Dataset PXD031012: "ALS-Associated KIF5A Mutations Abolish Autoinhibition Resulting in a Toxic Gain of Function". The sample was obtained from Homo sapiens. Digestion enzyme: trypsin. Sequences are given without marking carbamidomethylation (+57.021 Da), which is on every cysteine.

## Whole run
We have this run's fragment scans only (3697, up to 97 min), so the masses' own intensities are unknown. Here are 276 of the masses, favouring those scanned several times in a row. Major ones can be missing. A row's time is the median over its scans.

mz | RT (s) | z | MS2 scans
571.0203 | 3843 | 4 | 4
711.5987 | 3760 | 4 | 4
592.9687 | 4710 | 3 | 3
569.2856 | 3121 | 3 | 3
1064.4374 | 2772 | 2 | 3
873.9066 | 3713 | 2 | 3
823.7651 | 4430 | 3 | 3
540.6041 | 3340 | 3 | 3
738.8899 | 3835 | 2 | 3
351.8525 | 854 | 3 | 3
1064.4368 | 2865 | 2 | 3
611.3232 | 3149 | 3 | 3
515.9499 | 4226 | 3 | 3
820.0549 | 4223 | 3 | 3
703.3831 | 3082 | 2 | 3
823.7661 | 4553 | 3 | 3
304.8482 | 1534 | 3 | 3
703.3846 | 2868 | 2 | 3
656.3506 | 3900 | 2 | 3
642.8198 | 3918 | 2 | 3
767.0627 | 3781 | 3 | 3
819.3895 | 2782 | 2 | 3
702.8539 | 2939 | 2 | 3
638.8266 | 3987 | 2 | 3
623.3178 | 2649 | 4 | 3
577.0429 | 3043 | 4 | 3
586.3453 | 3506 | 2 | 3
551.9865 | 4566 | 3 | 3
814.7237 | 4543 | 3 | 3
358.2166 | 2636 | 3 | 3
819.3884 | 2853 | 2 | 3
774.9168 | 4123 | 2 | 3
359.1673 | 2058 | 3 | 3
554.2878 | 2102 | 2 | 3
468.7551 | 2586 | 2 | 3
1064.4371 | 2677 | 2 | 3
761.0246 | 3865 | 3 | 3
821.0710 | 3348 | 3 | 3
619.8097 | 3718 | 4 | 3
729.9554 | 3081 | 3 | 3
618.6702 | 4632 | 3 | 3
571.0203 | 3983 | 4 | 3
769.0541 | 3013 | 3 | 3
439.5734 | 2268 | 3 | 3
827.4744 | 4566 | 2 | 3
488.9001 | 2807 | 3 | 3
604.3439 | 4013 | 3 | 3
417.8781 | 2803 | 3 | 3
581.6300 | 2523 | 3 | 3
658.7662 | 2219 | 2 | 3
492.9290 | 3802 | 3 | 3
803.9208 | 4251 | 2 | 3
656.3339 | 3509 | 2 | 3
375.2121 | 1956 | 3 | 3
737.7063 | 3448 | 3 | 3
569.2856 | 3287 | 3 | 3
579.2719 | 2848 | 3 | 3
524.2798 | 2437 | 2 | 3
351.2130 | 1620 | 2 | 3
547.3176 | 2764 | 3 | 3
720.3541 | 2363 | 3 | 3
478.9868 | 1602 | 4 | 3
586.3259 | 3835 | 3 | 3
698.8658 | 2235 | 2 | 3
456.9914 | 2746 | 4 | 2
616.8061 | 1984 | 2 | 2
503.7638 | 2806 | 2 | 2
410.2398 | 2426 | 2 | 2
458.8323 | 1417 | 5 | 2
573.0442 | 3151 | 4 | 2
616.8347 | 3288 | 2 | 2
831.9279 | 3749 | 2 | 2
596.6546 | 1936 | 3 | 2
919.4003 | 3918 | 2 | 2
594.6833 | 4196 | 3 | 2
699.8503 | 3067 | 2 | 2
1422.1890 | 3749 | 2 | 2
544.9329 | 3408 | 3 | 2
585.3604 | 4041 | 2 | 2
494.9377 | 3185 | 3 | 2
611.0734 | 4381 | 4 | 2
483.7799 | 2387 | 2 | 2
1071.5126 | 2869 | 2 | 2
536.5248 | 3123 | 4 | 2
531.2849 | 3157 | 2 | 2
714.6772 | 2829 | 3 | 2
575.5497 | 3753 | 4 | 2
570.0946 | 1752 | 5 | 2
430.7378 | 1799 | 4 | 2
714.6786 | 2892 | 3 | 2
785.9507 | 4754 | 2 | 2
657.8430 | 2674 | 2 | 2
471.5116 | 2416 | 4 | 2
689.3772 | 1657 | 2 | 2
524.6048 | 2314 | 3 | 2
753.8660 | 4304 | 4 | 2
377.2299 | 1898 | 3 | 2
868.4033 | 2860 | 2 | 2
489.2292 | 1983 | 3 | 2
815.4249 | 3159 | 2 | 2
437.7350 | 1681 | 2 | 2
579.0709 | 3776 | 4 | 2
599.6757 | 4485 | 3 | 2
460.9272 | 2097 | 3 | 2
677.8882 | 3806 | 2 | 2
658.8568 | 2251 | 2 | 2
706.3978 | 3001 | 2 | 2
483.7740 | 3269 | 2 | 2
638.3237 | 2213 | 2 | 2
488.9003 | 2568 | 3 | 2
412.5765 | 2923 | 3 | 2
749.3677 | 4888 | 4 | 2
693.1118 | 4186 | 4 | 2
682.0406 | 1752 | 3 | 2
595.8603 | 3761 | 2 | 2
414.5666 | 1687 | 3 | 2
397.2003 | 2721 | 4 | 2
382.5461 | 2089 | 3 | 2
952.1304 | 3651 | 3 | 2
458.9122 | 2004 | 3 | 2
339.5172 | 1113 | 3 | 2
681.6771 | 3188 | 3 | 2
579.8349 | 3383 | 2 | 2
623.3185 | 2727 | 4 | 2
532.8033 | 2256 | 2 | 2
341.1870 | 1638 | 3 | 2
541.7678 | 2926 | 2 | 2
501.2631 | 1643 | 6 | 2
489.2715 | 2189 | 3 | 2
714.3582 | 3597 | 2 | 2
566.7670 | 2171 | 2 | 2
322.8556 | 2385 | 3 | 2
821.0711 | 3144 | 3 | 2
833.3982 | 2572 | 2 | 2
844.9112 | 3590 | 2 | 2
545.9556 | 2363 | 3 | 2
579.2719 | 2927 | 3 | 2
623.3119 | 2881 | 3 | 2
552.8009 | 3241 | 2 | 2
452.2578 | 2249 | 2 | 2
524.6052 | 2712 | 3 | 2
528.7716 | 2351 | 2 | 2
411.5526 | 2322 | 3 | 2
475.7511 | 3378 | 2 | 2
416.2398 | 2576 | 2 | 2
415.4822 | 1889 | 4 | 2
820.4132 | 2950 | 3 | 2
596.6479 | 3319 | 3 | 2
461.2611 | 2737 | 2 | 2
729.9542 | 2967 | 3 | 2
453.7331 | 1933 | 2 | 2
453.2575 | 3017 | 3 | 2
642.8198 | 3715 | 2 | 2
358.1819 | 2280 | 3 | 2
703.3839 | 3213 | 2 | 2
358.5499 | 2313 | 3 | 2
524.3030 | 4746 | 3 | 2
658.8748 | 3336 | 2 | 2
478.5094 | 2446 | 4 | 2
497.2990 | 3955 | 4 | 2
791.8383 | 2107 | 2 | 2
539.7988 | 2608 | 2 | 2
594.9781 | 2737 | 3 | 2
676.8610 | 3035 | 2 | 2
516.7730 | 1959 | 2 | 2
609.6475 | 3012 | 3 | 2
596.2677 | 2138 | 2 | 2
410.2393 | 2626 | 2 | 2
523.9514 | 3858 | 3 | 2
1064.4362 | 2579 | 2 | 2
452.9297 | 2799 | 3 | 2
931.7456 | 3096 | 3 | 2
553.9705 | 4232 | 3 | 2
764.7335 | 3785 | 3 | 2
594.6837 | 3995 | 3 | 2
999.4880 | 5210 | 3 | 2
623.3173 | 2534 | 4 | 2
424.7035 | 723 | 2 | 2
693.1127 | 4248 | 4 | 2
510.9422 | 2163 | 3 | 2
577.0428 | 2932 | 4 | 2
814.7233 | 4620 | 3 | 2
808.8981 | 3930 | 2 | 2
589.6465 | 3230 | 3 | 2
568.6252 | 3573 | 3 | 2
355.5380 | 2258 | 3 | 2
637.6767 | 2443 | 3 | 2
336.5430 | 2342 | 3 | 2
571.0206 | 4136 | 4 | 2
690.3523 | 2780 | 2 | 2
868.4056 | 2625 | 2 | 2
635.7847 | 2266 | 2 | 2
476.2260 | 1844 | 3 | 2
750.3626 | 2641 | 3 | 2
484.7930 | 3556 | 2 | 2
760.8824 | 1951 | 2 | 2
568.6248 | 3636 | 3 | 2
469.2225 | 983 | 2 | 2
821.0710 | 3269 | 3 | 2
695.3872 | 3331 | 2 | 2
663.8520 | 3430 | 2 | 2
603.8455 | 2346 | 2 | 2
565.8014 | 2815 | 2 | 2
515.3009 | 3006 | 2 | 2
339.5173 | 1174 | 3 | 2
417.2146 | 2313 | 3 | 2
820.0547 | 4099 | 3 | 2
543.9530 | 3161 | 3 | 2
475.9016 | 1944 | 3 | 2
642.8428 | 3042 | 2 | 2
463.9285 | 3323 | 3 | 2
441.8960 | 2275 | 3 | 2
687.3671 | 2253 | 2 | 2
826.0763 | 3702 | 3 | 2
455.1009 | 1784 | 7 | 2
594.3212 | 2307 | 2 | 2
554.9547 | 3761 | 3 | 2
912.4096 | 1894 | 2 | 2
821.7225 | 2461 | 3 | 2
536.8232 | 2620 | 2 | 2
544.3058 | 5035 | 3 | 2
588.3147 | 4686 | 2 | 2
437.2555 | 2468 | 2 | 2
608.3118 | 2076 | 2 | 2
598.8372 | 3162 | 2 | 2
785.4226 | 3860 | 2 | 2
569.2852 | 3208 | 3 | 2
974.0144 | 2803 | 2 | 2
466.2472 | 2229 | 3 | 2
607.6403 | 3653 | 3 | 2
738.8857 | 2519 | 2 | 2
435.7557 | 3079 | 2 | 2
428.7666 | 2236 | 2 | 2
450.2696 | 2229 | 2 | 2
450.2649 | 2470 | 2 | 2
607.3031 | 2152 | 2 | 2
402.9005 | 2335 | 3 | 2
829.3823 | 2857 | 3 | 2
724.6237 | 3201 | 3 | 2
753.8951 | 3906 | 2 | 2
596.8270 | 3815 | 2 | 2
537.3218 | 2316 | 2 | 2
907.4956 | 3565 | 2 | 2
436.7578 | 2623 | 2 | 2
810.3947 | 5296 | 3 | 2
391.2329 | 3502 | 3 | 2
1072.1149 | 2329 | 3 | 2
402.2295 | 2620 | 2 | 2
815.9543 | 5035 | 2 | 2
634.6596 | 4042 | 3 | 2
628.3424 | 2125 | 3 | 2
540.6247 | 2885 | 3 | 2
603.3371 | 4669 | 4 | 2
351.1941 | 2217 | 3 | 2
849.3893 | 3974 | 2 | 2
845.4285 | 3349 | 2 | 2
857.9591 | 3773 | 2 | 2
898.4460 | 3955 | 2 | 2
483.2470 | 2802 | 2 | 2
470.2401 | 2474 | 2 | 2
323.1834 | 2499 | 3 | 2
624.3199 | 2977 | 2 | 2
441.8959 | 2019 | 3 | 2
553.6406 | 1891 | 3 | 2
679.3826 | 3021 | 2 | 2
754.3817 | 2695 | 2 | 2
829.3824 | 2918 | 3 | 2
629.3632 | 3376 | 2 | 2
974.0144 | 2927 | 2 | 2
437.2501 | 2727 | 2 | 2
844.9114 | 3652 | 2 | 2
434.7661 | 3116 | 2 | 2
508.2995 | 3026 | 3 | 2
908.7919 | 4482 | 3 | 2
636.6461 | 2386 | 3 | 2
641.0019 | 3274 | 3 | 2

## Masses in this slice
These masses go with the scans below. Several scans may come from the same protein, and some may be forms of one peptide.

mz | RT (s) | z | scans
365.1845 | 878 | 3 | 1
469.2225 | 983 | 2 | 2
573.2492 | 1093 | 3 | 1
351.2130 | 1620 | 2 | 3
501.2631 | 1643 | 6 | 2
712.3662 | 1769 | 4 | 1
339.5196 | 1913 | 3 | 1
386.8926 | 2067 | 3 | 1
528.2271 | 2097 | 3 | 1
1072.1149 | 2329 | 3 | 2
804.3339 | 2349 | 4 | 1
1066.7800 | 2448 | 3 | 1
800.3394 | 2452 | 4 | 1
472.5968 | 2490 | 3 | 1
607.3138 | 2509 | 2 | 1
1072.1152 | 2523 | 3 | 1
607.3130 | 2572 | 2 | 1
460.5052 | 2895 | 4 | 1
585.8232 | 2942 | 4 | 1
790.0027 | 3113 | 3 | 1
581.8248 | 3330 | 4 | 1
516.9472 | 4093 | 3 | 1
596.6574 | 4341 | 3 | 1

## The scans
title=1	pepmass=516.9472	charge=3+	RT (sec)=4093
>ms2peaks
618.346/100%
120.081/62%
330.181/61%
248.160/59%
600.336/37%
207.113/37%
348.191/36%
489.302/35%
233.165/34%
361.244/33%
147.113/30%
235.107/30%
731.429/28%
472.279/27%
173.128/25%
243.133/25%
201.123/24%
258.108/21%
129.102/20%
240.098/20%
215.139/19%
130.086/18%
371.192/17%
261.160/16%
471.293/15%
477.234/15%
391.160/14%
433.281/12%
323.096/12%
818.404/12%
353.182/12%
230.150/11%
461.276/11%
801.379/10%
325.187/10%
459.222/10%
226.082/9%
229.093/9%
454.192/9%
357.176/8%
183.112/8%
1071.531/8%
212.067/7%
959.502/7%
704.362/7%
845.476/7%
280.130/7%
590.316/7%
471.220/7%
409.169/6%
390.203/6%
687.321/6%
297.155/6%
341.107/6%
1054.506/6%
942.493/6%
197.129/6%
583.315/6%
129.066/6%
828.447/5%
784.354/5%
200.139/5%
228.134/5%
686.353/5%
Candidates, best first:
- ISFLENNLEQLTK, 0.99
Labelled peaks: y5 618.346, imm F 120.081, b3-H2O 330.181, y2 248.160, y5-H2O 600.336, int(SF-CO) 207.113, b3 348.191, y4 489.302, int(FL-CO) 233.165, y3 361.244, y1 147.113, int(SF) 235.107, y6 731.429, y4-NH3 472.279, a2 173.128, int(LE) 243.133, b2 201.123, int(EQ) 258.108, y1-H2O 129.102, int(EQ-H2O) 240.098, int(LT) 215.139, y1-NH3 130.086, int(LEQ) 371.192, int(FL) 261.160, y4-H2O 471.293, int(SFLE) 477.234, a4 433.281, b7 818.404, int(LEQ-H2O) 353.182, y2-H2O 230.150, b4 461.276, b7-NH3 801.379, int(NN) 229.093, int(LEN) 357.176, b2-H2O 183.112, y9-NH3 1071.531, b6 704.362, y7 845.476, b5 590.316, int(LENN) 471.220, int(FLE) 390.203, y8-NH3 942.493, int(LT-H2O) 197.129, y7-NH3 828.447, int(NL-CO) 200.139, int(NL) 228.134, b6-H2O 686.353

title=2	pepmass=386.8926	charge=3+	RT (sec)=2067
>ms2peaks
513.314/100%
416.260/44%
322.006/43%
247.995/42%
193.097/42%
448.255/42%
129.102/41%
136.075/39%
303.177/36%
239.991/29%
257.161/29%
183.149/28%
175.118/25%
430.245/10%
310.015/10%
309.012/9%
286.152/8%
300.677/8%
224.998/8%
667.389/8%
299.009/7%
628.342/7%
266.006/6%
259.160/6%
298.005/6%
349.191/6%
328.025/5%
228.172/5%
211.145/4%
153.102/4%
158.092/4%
Candidates, best first:
- GYKVPTPIQR, 0.99
Labelled peaks: y4 513.314, y3 416.260, a2 193.097, b4 448.255, imm Y 136.075, y2 303.177, y4^2 257.161, int(PI-CO) 183.149, y1 175.118, b4-H2O 430.245, y2-NH3 286.152, b6-H2O 628.342, b3 349.191, int(KV) 228.172, int(PI) 211.145, y1-NH3 158.092

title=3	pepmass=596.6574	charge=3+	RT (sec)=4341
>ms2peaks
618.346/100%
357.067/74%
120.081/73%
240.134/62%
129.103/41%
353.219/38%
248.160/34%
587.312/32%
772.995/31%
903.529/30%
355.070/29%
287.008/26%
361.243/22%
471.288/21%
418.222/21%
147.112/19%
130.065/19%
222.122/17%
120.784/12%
Against scan 1, this peptide measures about 239.13 Da heavier. The peaks in common include that scan's y1, y2, y3 and y5. Shifted by that mass: that scan's b3 to 587.312 (b5 here).
Candidates, best first:
- (pyro)-QKISFLENNLEQLTK, 0.99
Labelled peaks: y5 618.346, imm F 120.081, b2 240.134, y1-H2O 129.103, b3 353.219, y2 248.160, b5 587.312, y3 361.243, y4-H2O 471.288, y1 147.112, b2-H2O 222.122

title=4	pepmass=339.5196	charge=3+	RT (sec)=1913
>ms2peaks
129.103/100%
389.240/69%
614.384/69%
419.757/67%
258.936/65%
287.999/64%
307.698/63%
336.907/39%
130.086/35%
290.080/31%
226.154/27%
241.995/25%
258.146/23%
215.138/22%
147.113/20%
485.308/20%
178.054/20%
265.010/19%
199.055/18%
Candidates, best first:
- CELPKLEK, 0.99
Labelled peaks: y1-H2O 129.103, y3 389.240, y5 614.384, y7-H2O^2 419.757, y5^2 307.698, y1-NH3 130.086, b2 290.080, int(PK) 226.154, y2-H2O 258.146, y1 147.113

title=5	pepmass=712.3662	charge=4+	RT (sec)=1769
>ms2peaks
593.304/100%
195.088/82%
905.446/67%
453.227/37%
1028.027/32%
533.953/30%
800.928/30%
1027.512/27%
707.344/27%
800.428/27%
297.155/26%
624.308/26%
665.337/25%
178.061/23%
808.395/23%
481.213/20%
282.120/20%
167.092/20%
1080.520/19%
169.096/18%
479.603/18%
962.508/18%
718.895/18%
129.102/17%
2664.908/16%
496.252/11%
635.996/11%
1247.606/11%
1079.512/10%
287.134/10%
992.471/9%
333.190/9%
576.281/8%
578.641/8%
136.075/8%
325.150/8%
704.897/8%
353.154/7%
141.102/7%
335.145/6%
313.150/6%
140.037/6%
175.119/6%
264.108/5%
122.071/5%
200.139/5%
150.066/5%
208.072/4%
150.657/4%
Candidates, best first:
- GHSAQIAKPVRPGHYPASSPTNPYGTR, 0.99
Labelled peaks: y5 593.304, b2 195.088, y8 905.446, y8^2 453.227, b15^3 533.953, b15^2+i 800.928, y19^2 1027.512, y6 707.344, b15^2 800.428, y5^2 297.155, y12^2 624.308, b7 665.337, y7 808.395, b5 481.213, b3 282.120, a2 167.092, int(PA) 169.096, b14^3 479.603, b19-H2O^2 962.508, b14^2 718.895, y4 496.252, y12 1247.606, y10 1079.512, int(SAQ) 287.134, y9 992.471, y3 333.190, b6-H2O 576.281, imm Y 136.075, b4 353.154, int(PA-CO) 141.102, b4-H2O 335.145, int(PTN) 313.150, y1 175.119, b3-H2O 264.108, int(AK) 200.139

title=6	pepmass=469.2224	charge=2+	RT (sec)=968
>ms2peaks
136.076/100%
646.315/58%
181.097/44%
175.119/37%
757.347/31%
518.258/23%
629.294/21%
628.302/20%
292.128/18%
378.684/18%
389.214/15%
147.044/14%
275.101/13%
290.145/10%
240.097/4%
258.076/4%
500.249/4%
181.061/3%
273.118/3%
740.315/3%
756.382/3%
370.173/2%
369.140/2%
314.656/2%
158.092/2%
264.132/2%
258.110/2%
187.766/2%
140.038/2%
Candidates, best first:
- YQQEVDR, 0.99
Labelled peaks: imm Y 136.076, y5 646.315, y1 175.119, y6-NH3 757.347, y4 518.258, y5-NH3 629.294, y5-H2O 628.302, b2 292.128, y6-H2O^2 378.684, y3 389.214, b2-NH3 275.101, y2 290.145, int(QE-H2O) 240.097, y4-H2O 500.249, y2-NH3 273.118, y5-H2O^2 314.656, y1-NH3 158.092, a2 264.132, int(QE) 258.110

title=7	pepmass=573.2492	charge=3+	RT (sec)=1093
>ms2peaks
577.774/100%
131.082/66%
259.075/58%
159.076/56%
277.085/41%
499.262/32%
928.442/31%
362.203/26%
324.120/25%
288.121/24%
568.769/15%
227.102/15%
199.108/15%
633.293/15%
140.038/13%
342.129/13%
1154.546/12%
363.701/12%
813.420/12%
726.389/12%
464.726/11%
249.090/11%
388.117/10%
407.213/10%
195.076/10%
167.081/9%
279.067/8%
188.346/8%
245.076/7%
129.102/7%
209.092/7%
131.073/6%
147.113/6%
Candidates, best first:
- SAEM(ox)EPEDSGGIHSQK, 0.99
Labelled peaks: y11^2 577.774, a2 131.082, int(EM(ox)-H2O) 259.075, b2 159.076, int(EM(ox)) 277.085, y4 499.262, y9 928.442, y3 362.203, int(PED-H2O) 324.120, b3 288.121, y11-H2O^2 568.769, int(EP) 227.102, int(EP-CO) 199.108, y12-H2O^2 633.293, int(PED) 342.129, y11 1154.546, y7^2 363.701, y8 813.420, y7 726.389, y9^2 464.726, int(EM(ox)-CO) 249.090, y8^2 407.213, int(ED) 245.076, y1-H2O 129.102, int(EP-H2O) 209.092, y1 147.113

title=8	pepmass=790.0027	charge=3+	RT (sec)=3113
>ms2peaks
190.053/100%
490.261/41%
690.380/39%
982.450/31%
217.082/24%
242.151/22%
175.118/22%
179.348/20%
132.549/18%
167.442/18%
Candidates, best first:
- (ac)-M(ox)DTPPLSDSESESDESLVTDR, 0.60
- something else, 0.40
Labelled peaks: b1 190.053, y4 490.261, y6 690.380, int(DT) 217.082, y1 175.118

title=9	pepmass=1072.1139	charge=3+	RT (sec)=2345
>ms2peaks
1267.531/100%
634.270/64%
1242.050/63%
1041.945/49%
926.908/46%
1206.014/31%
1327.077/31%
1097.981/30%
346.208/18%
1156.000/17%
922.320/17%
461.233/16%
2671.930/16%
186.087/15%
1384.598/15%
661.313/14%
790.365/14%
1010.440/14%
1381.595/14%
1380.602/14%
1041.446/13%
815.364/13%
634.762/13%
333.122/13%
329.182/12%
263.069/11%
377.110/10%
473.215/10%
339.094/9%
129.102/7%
Candidates, best first:
- ANM(ox)DNGNATDINDNRSDLPCGYEAEDQAK, 0.99
Labelled peaks: y11 1267.531, y11^2 634.270, y16^2 926.908, y21^2 1206.014, y24^2 1327.077, y19^2 1097.981, y3 346.208, y4 461.233, b2 186.087, y6 661.313, y7 790.365, y9 1010.440, y12+i 1381.595, y12 1380.602, y18^2 1041.446, b3 333.122, y3-NH3 329.182, int(M(ox)D) 263.069, int(NM(ox)D) 377.110, y1-H2O 129.102

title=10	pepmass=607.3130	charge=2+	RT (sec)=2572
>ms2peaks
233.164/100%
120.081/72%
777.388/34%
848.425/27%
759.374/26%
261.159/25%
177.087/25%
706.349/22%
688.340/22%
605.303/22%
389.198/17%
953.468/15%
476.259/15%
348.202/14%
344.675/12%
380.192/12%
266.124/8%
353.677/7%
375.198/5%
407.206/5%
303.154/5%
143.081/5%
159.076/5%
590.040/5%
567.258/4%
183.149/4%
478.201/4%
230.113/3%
Candidates, best first:
- LFPLHQETAAS, 0.60
- something else, 0.40
Labelled peaks: a2 233.164, imm F 120.081, b7-NH3 848.425, b2 261.159, y2 177.087, int(PLHQET) 706.349, int(PLHQE) 605.303, y9 953.468, int(PLHQ) 476.259, int(PLH) 348.202, int(HQ) 266.124, int(AA) 143.081, y2-H2O 159.076, y3-H2O 230.113

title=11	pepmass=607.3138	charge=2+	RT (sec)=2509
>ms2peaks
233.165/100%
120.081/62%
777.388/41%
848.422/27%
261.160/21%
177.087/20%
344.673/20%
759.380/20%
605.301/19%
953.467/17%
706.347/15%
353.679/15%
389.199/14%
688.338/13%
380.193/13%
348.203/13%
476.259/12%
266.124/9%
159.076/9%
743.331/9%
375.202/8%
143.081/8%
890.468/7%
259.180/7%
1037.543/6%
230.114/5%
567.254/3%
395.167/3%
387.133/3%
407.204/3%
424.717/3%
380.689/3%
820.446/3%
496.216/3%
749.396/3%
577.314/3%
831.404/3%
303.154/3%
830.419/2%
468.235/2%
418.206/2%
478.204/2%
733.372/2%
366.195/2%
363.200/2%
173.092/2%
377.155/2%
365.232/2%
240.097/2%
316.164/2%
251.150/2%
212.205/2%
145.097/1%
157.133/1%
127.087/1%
Candidates, best first:
- LFPLHQETAAS, 0.90
Labelled peaks: a2 233.165, imm F 120.081, b7-NH3 848.422, b2 261.160, y2 177.087, int(PLHQE) 605.301, y9 953.467, int(PLHQET) 706.347, int(PLH) 348.203, int(PLHQ) 476.259, int(HQ) 266.124, y2-H2O 159.076, y7 743.331, int(AA) 143.081, b9 1037.543, y3-H2O 230.114, int(HQE) 395.167, b7-NH3^2 424.717, int(HQET) 496.216, y9-H2O^2 468.235, int(TA) 173.092, int(HQE-H2O) 377.155, int(LH) 251.150, int(TA-CO) 145.097

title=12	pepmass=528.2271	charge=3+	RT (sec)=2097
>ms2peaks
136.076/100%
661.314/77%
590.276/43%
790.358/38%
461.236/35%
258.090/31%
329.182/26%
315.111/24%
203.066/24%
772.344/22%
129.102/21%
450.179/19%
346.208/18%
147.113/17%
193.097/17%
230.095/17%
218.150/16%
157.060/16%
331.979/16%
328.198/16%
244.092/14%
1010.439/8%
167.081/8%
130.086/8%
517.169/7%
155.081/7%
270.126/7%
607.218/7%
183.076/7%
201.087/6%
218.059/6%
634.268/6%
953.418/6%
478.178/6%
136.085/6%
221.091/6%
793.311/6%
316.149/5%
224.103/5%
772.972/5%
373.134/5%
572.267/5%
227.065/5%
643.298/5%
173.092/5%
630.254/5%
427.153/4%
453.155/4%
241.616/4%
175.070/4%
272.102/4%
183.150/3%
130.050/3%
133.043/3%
Compared with scan 9, this peptide measures about 1631.66 Da lighter. The peaks in common include that scan's y3, y4, y6, y7, y9 and y11^2.
Candidates, best first:
- SDLPCGYEAEDQAK, 0.99
Labelled peaks: imm Y 136.076, y6 661.314, y5 590.276, y7 790.358, y4 461.236, int(PC) 258.090, y3-NH3 329.182, int(PCG) 315.111, b2 203.066, y7-H2O 772.344, y1-H2O 129.102, y3 346.208, y1 147.113, int(GY-CO) 193.097, int(PC-CO) 230.095, y2 218.150, y3-H2O 328.198, int(DQ) 244.092, y9 1010.439, y1-NH3 130.086, int(PCGYE) 607.218, int(EA-H2O) 183.076, int(EA) 201.087, int(CG) 218.059, y11^2 634.268, y8 953.418, int(PCGY) 478.178, int(GY) 221.091, b7 793.311, b3 316.149, int(EDQ) 373.134, y5-H2O 572.267, y6-H2O 643.298, int(EA-CO) 173.092, b6 630.254, a2 175.070, imm C(cam) 133.043

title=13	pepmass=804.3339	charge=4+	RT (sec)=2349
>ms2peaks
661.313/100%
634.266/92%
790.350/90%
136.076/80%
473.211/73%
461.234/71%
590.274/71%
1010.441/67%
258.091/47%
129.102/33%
The same neutral mass as scan 9, at another charge and at about the same time. Shared peaks include that scan's y4, y6, y7, y9 and y11^2.
Candidates, best first:
- ANM(ox)DNGNATDINDNRSDLPCGYEAEDQAK, 0.60
- something else, 0.40
Labelled peaks: y6 661.313, y11^2 634.266, y7 790.350, imm Y 136.076, int(DNRS) 473.211, y4 461.234, y5 590.274, y9 1010.441, int(PC) 258.091, y1-H2O 129.102

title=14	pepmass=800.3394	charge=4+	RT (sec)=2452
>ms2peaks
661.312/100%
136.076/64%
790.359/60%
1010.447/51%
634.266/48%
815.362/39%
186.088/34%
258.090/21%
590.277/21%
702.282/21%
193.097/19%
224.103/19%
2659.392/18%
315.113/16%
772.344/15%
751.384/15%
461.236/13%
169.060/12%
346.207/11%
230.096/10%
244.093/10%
Compared with scan 9, the neutral mass is about 15.99 Da lighter. Shared peaks include that scan's b2, y3, y4, y6, y7, y9 and y11^2.
Candidates, best first:
- ANMDNGNATDINDNRSDLPCGYEAEDQAK, 0.90
Labelled peaks: y6 661.312, imm Y 136.076, y7 790.359, y9 1010.447, y11^2 634.266, b2 186.088, int(PC) 258.090, y5 590.277, int(PCG) 315.113, y7-H2O 772.344, y4 461.236, b2-NH3 169.060, y3 346.207, int(PC-CO) 230.096, int(DQ) 244.093

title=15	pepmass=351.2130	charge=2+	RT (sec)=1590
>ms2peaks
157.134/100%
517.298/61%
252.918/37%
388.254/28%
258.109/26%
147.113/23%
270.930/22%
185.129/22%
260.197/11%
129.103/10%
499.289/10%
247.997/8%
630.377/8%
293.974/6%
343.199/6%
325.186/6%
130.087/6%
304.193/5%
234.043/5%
Candidates, best first:
- ALEGALK, 0.98
Labelled peaks: a2 157.134, y5 517.298, y4 388.254, int(EGA) 258.109, y1 147.113, b2 185.129, y2 260.197, y1-H2O 129.103, y5-H2O 499.289, y6 630.377, y1-NH3 130.087

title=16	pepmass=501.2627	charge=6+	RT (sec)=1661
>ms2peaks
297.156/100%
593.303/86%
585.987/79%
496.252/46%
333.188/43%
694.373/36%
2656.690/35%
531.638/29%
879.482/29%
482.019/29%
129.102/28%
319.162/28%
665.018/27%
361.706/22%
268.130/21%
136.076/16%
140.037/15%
Relative to scan 5, the neutral mass is about 156.10 Da heavier. Recurring here: that scan's y3, y4, y5 and y5^2. Shifted by that mass, divided by the ion's charge: scan 5's b14^3 to 531.638 (b15^3 here), b15^3 to 585.987 (b16^3 here).
Candidates, best first:
- RGHSAQIAKPVRPGHYPASSPTNPYGTR, 0.60
- something else, 0.40
Labelled peaks: y5^2 297.156, y5 593.303, b16^3 585.987, y4 496.252, y3 333.188, b15^3 531.638, b6^2 319.162, imm Y 136.076

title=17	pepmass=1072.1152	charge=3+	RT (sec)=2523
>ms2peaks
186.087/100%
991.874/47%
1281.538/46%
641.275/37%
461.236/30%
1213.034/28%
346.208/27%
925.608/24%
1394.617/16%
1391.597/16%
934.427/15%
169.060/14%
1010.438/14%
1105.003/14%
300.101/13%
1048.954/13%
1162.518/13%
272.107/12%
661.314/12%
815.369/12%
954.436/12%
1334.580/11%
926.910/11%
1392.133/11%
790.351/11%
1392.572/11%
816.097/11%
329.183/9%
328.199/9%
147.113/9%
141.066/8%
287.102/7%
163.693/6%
Same precursor as scan 9, but 3 min later. Recurring here: that scan's b2, y3, y4, y6, y7, y9 and y16^2.
Candidates, best first:
- ANM(ox)DNGNATDINDNRSDLPCGYEAEDQAK, 0.90
Labelled peaks: b2 186.087, y4 461.236, y3 346.208, b2-NH3 169.060, y9 1010.438, y6 661.314, y16^2 926.910, y7 790.351, y3-NH3 329.183, y3-H2O 328.199, y1 147.113

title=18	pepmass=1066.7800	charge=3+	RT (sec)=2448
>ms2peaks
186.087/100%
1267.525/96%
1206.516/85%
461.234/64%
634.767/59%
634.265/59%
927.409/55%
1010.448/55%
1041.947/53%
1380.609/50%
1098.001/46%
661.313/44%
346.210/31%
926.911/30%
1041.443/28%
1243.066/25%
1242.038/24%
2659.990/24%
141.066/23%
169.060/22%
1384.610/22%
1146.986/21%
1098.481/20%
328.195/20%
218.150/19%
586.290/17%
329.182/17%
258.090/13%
The same neutral mass as scan 14, at another charge and at about the same time. Shared peaks include scan 14's b2, y3, y4, y6, y9 and y11^2.
Candidates, best first:
- ANMDNGNATDINDNRSDLPCGYEAEDQAK, 0.90
Labelled peaks: b2 186.087, y11 1267.525, y4 461.234, y11^2+i 634.767, y11^2 634.265, y16^2+i 927.409, y9 1010.448, y18^2+i 1041.947, y12 1380.609, y6 661.313, y3 346.210, y16^2 926.911, y18^2 1041.443, b2-NH3 169.060, y20-NH3^2 1146.986, y3-H2O 328.195, y2 218.150, y3-NH3 329.182, int(PC) 258.090

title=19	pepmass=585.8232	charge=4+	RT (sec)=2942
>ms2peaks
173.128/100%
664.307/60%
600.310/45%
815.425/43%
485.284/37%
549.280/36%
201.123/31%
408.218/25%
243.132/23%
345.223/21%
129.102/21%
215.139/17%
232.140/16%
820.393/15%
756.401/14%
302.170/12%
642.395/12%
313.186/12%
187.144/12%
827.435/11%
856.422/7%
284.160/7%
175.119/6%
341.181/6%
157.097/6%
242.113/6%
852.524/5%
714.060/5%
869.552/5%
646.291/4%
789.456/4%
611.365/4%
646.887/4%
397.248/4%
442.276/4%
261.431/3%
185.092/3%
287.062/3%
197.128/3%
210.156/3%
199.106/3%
Candidates, best first:
- SLTLARPLKEPSGVAGVDGM(ox)LGR, 0.99
Labelled peaks: a2 173.128, y6 664.307, y6-CH4SO 600.310, y5-CH4SO 485.284, y5 549.280, b2 201.123, y3 345.223, int(GV-CO) 129.102, int(LT) 215.139, y2 232.140, y8 820.393, y8-CH4SO 756.401, b3 302.170, b6 642.395, b6-NH3^2 313.186, int(LT-CO) 187.144, y9-CH4SO 827.435, b3-H2O 284.160, y1 175.119, int(PSGV) 341.181, int(GV) 157.097, int(PSG) 242.113, b8 852.524, y21^3 714.060, y6-H2O 646.291, b16^2 789.456, b4-H2O 397.248, int(TLAR) 442.276, int(PS) 185.092, int(LT-H2O) 197.128

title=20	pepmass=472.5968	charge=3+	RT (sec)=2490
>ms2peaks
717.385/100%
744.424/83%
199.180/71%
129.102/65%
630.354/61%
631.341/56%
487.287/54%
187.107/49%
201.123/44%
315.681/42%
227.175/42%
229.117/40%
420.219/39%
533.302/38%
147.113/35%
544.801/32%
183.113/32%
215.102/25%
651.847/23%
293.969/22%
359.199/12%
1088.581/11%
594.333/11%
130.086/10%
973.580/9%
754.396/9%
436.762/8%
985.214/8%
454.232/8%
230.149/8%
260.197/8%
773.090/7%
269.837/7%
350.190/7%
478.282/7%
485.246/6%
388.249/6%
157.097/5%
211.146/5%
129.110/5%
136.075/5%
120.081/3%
Candidates, best first:
- LDVDTKLNEQLK, 0.99
Labelled peaks: y6 744.424, y1-H2O 129.102, y5 631.341, y8^2 487.287, a2 201.123, b2 229.117, y1 147.113, y9^2 544.801, y11^2 651.847, y9 1088.581, y10^2 594.333, y1-NH3 130.086, y7^2 436.762, y2 260.197, y8-H2O^2 478.282

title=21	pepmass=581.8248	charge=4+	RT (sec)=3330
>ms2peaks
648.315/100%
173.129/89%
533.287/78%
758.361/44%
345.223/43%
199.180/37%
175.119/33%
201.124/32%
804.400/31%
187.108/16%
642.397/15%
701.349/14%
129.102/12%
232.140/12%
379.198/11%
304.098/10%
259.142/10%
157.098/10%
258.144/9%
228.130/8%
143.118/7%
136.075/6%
Relative to scan 19, the neutral mass is about 15.99 Da lighter. Recurring here: scan 19's b2, b6, y1, y2 and y3. Shifted by that mass: scan 19's y5 to 533.287, y6 to 648.315, y8 to 804.400.
Candidates, best first:
- SLTLARPLKEPSGVAGVDGMLGR, 0.90
Labelled peaks: y6 648.315, a2 173.129, y5 533.287, y3 345.223, y1 175.119, b2 201.124, y8 804.400, b6 642.397, int(GV-CO) 129.102, y2 232.140, int(DGM) 304.098, int(GV) 157.098, int(KE) 258.144

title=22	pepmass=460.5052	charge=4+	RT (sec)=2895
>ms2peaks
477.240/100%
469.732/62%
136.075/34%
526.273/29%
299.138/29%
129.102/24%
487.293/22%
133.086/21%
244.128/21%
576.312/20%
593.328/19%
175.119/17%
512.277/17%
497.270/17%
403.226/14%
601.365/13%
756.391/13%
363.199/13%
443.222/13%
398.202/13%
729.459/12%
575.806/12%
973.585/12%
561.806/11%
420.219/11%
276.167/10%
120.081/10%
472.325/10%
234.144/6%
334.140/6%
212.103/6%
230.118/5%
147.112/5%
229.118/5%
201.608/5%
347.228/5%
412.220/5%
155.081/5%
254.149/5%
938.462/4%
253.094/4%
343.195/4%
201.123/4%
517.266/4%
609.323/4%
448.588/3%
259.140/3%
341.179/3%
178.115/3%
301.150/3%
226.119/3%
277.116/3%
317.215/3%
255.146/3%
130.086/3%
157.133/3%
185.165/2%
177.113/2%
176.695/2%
Candidates, best first:
- LDKSQ(deam)IHDIVLVGGSTR, 0.90
Labelled peaks: y5 477.240, b8^2 469.732, b9^2 526.273, int(DK) 244.128, y6 576.312, y1 175.119, y3 363.199, b10^2 575.806, y4 420.219, y2 276.167, y5-H2O^2 230.118, b2 229.118, y4-H2O^2 201.608, b7^2 412.220, b8 938.462, int(HD) 253.094, a2 201.123, b9-H2O^2 517.266, y2-NH3 259.140, int(VGGS) 301.150

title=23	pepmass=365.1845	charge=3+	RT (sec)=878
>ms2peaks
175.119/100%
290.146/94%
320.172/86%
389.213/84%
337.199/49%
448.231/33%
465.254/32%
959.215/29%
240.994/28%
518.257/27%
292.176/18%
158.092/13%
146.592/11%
Against scan 6, this peptide measures about 156.10 Da heavier. Recurring here: scan 6's y1, y2, y3 and y4. Shifted by that mass: scan 6's b2 to 448.231 (b3 here).
Candidates, best first:
- RYQQEVDR, 0.99
Labelled peaks: y1 175.119, y2 290.146, b2 320.172, y3 389.213, b3 448.231, y4 518.257, a2 292.176, y1-NH3 158.092

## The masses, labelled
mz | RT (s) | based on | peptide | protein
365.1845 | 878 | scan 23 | RYQQEVDR | KIF5A (or a close relative)
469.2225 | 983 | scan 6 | YQQEVDR | KIF5A (or a close relative)
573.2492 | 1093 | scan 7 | SAEM(ox)EPEDSGGIHSQK | KIF5A
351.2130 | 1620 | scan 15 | ALEGALK | KIF5A
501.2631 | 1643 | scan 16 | RGHSAQIAKPVRPGHYPASSPTNPYGTR (uncertain) | KIF5A, if the peptide is right
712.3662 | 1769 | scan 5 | GHSAQIAKPVRPGHYPASSPTNPYGTR | KIF5A
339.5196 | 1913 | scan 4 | CELPKLEK | KIF5A (or a close relative)
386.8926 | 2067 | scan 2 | GYKVPTPIQR | DDX54
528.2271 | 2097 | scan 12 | SDLPCGYEAEDQAK | KIF5A
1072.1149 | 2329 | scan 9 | ANM(ox)DNGNATDINDNRSDLPCGYEAEDQAK | KIF5A
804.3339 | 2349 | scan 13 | ANM(ox)DNGNATDINDNRSDLPCGYEAEDQAK (uncertain) | KIF5A, if the peptide is right
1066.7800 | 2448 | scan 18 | ANMDNGNATDINDNRSDLPCGYEAEDQAK | KIF5A
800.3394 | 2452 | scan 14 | ANMDNGNATDINDNRSDLPCGYEAEDQAK | KIF5A
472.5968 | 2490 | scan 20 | LDVDTKLNEQLK | DDX54
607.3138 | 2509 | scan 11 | LFPLHQETAAS | KIF5A
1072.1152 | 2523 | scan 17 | ANM(ox)DNGNATDINDNRSDLPCGYEAEDQAK | KIF5A
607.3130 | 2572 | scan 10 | LFPLHQETAAS (uncertain) | KIF5A, if the peptide is right
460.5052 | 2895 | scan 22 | LDKSQ(deam)IHDIVLVGGSTR | HSPA8
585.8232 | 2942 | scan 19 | SLTLARPLKEPSGVAGVDGM(ox)LGR | DDX54
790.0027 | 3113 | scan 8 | (ac)-M(ox)DTPPLSDSESESDESLVTDR (uncertain) | EBNA1BP2, if the peptide is right
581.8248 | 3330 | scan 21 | SLTLARPLKEPSGVAGVDGMLGR | DDX54
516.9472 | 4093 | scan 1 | ISFLENNLEQLTK | KIF5A (or a close relative)
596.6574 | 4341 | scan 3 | (pyro)-QKISFLENNLEQLTK | KIF5A (or a close relative)

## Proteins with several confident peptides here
- Scans 1, 3, 4, 5, 6, 7, 9, 11, 12, 14, 15, 17, 18 and 23: 11 peptides of Kinesin heavy chain isoform 5A (KIF5A, Q12840). These scans cover residues 812-842, 856-863, 874-880, 892-899, 913-939 and 993-1032 of its 1032 residues. 5 of the peptides could also come from a close relative. Scans 10, 13 and 16 may belong here too.
- Scans 2, 19, 20 and 21: 3 peptides of ATP-dependent RNA helicase DDX54 (DDX54, Q8TDD1). These scans cover residues 115-124, 301-312 and 460-482 of its 881 residues.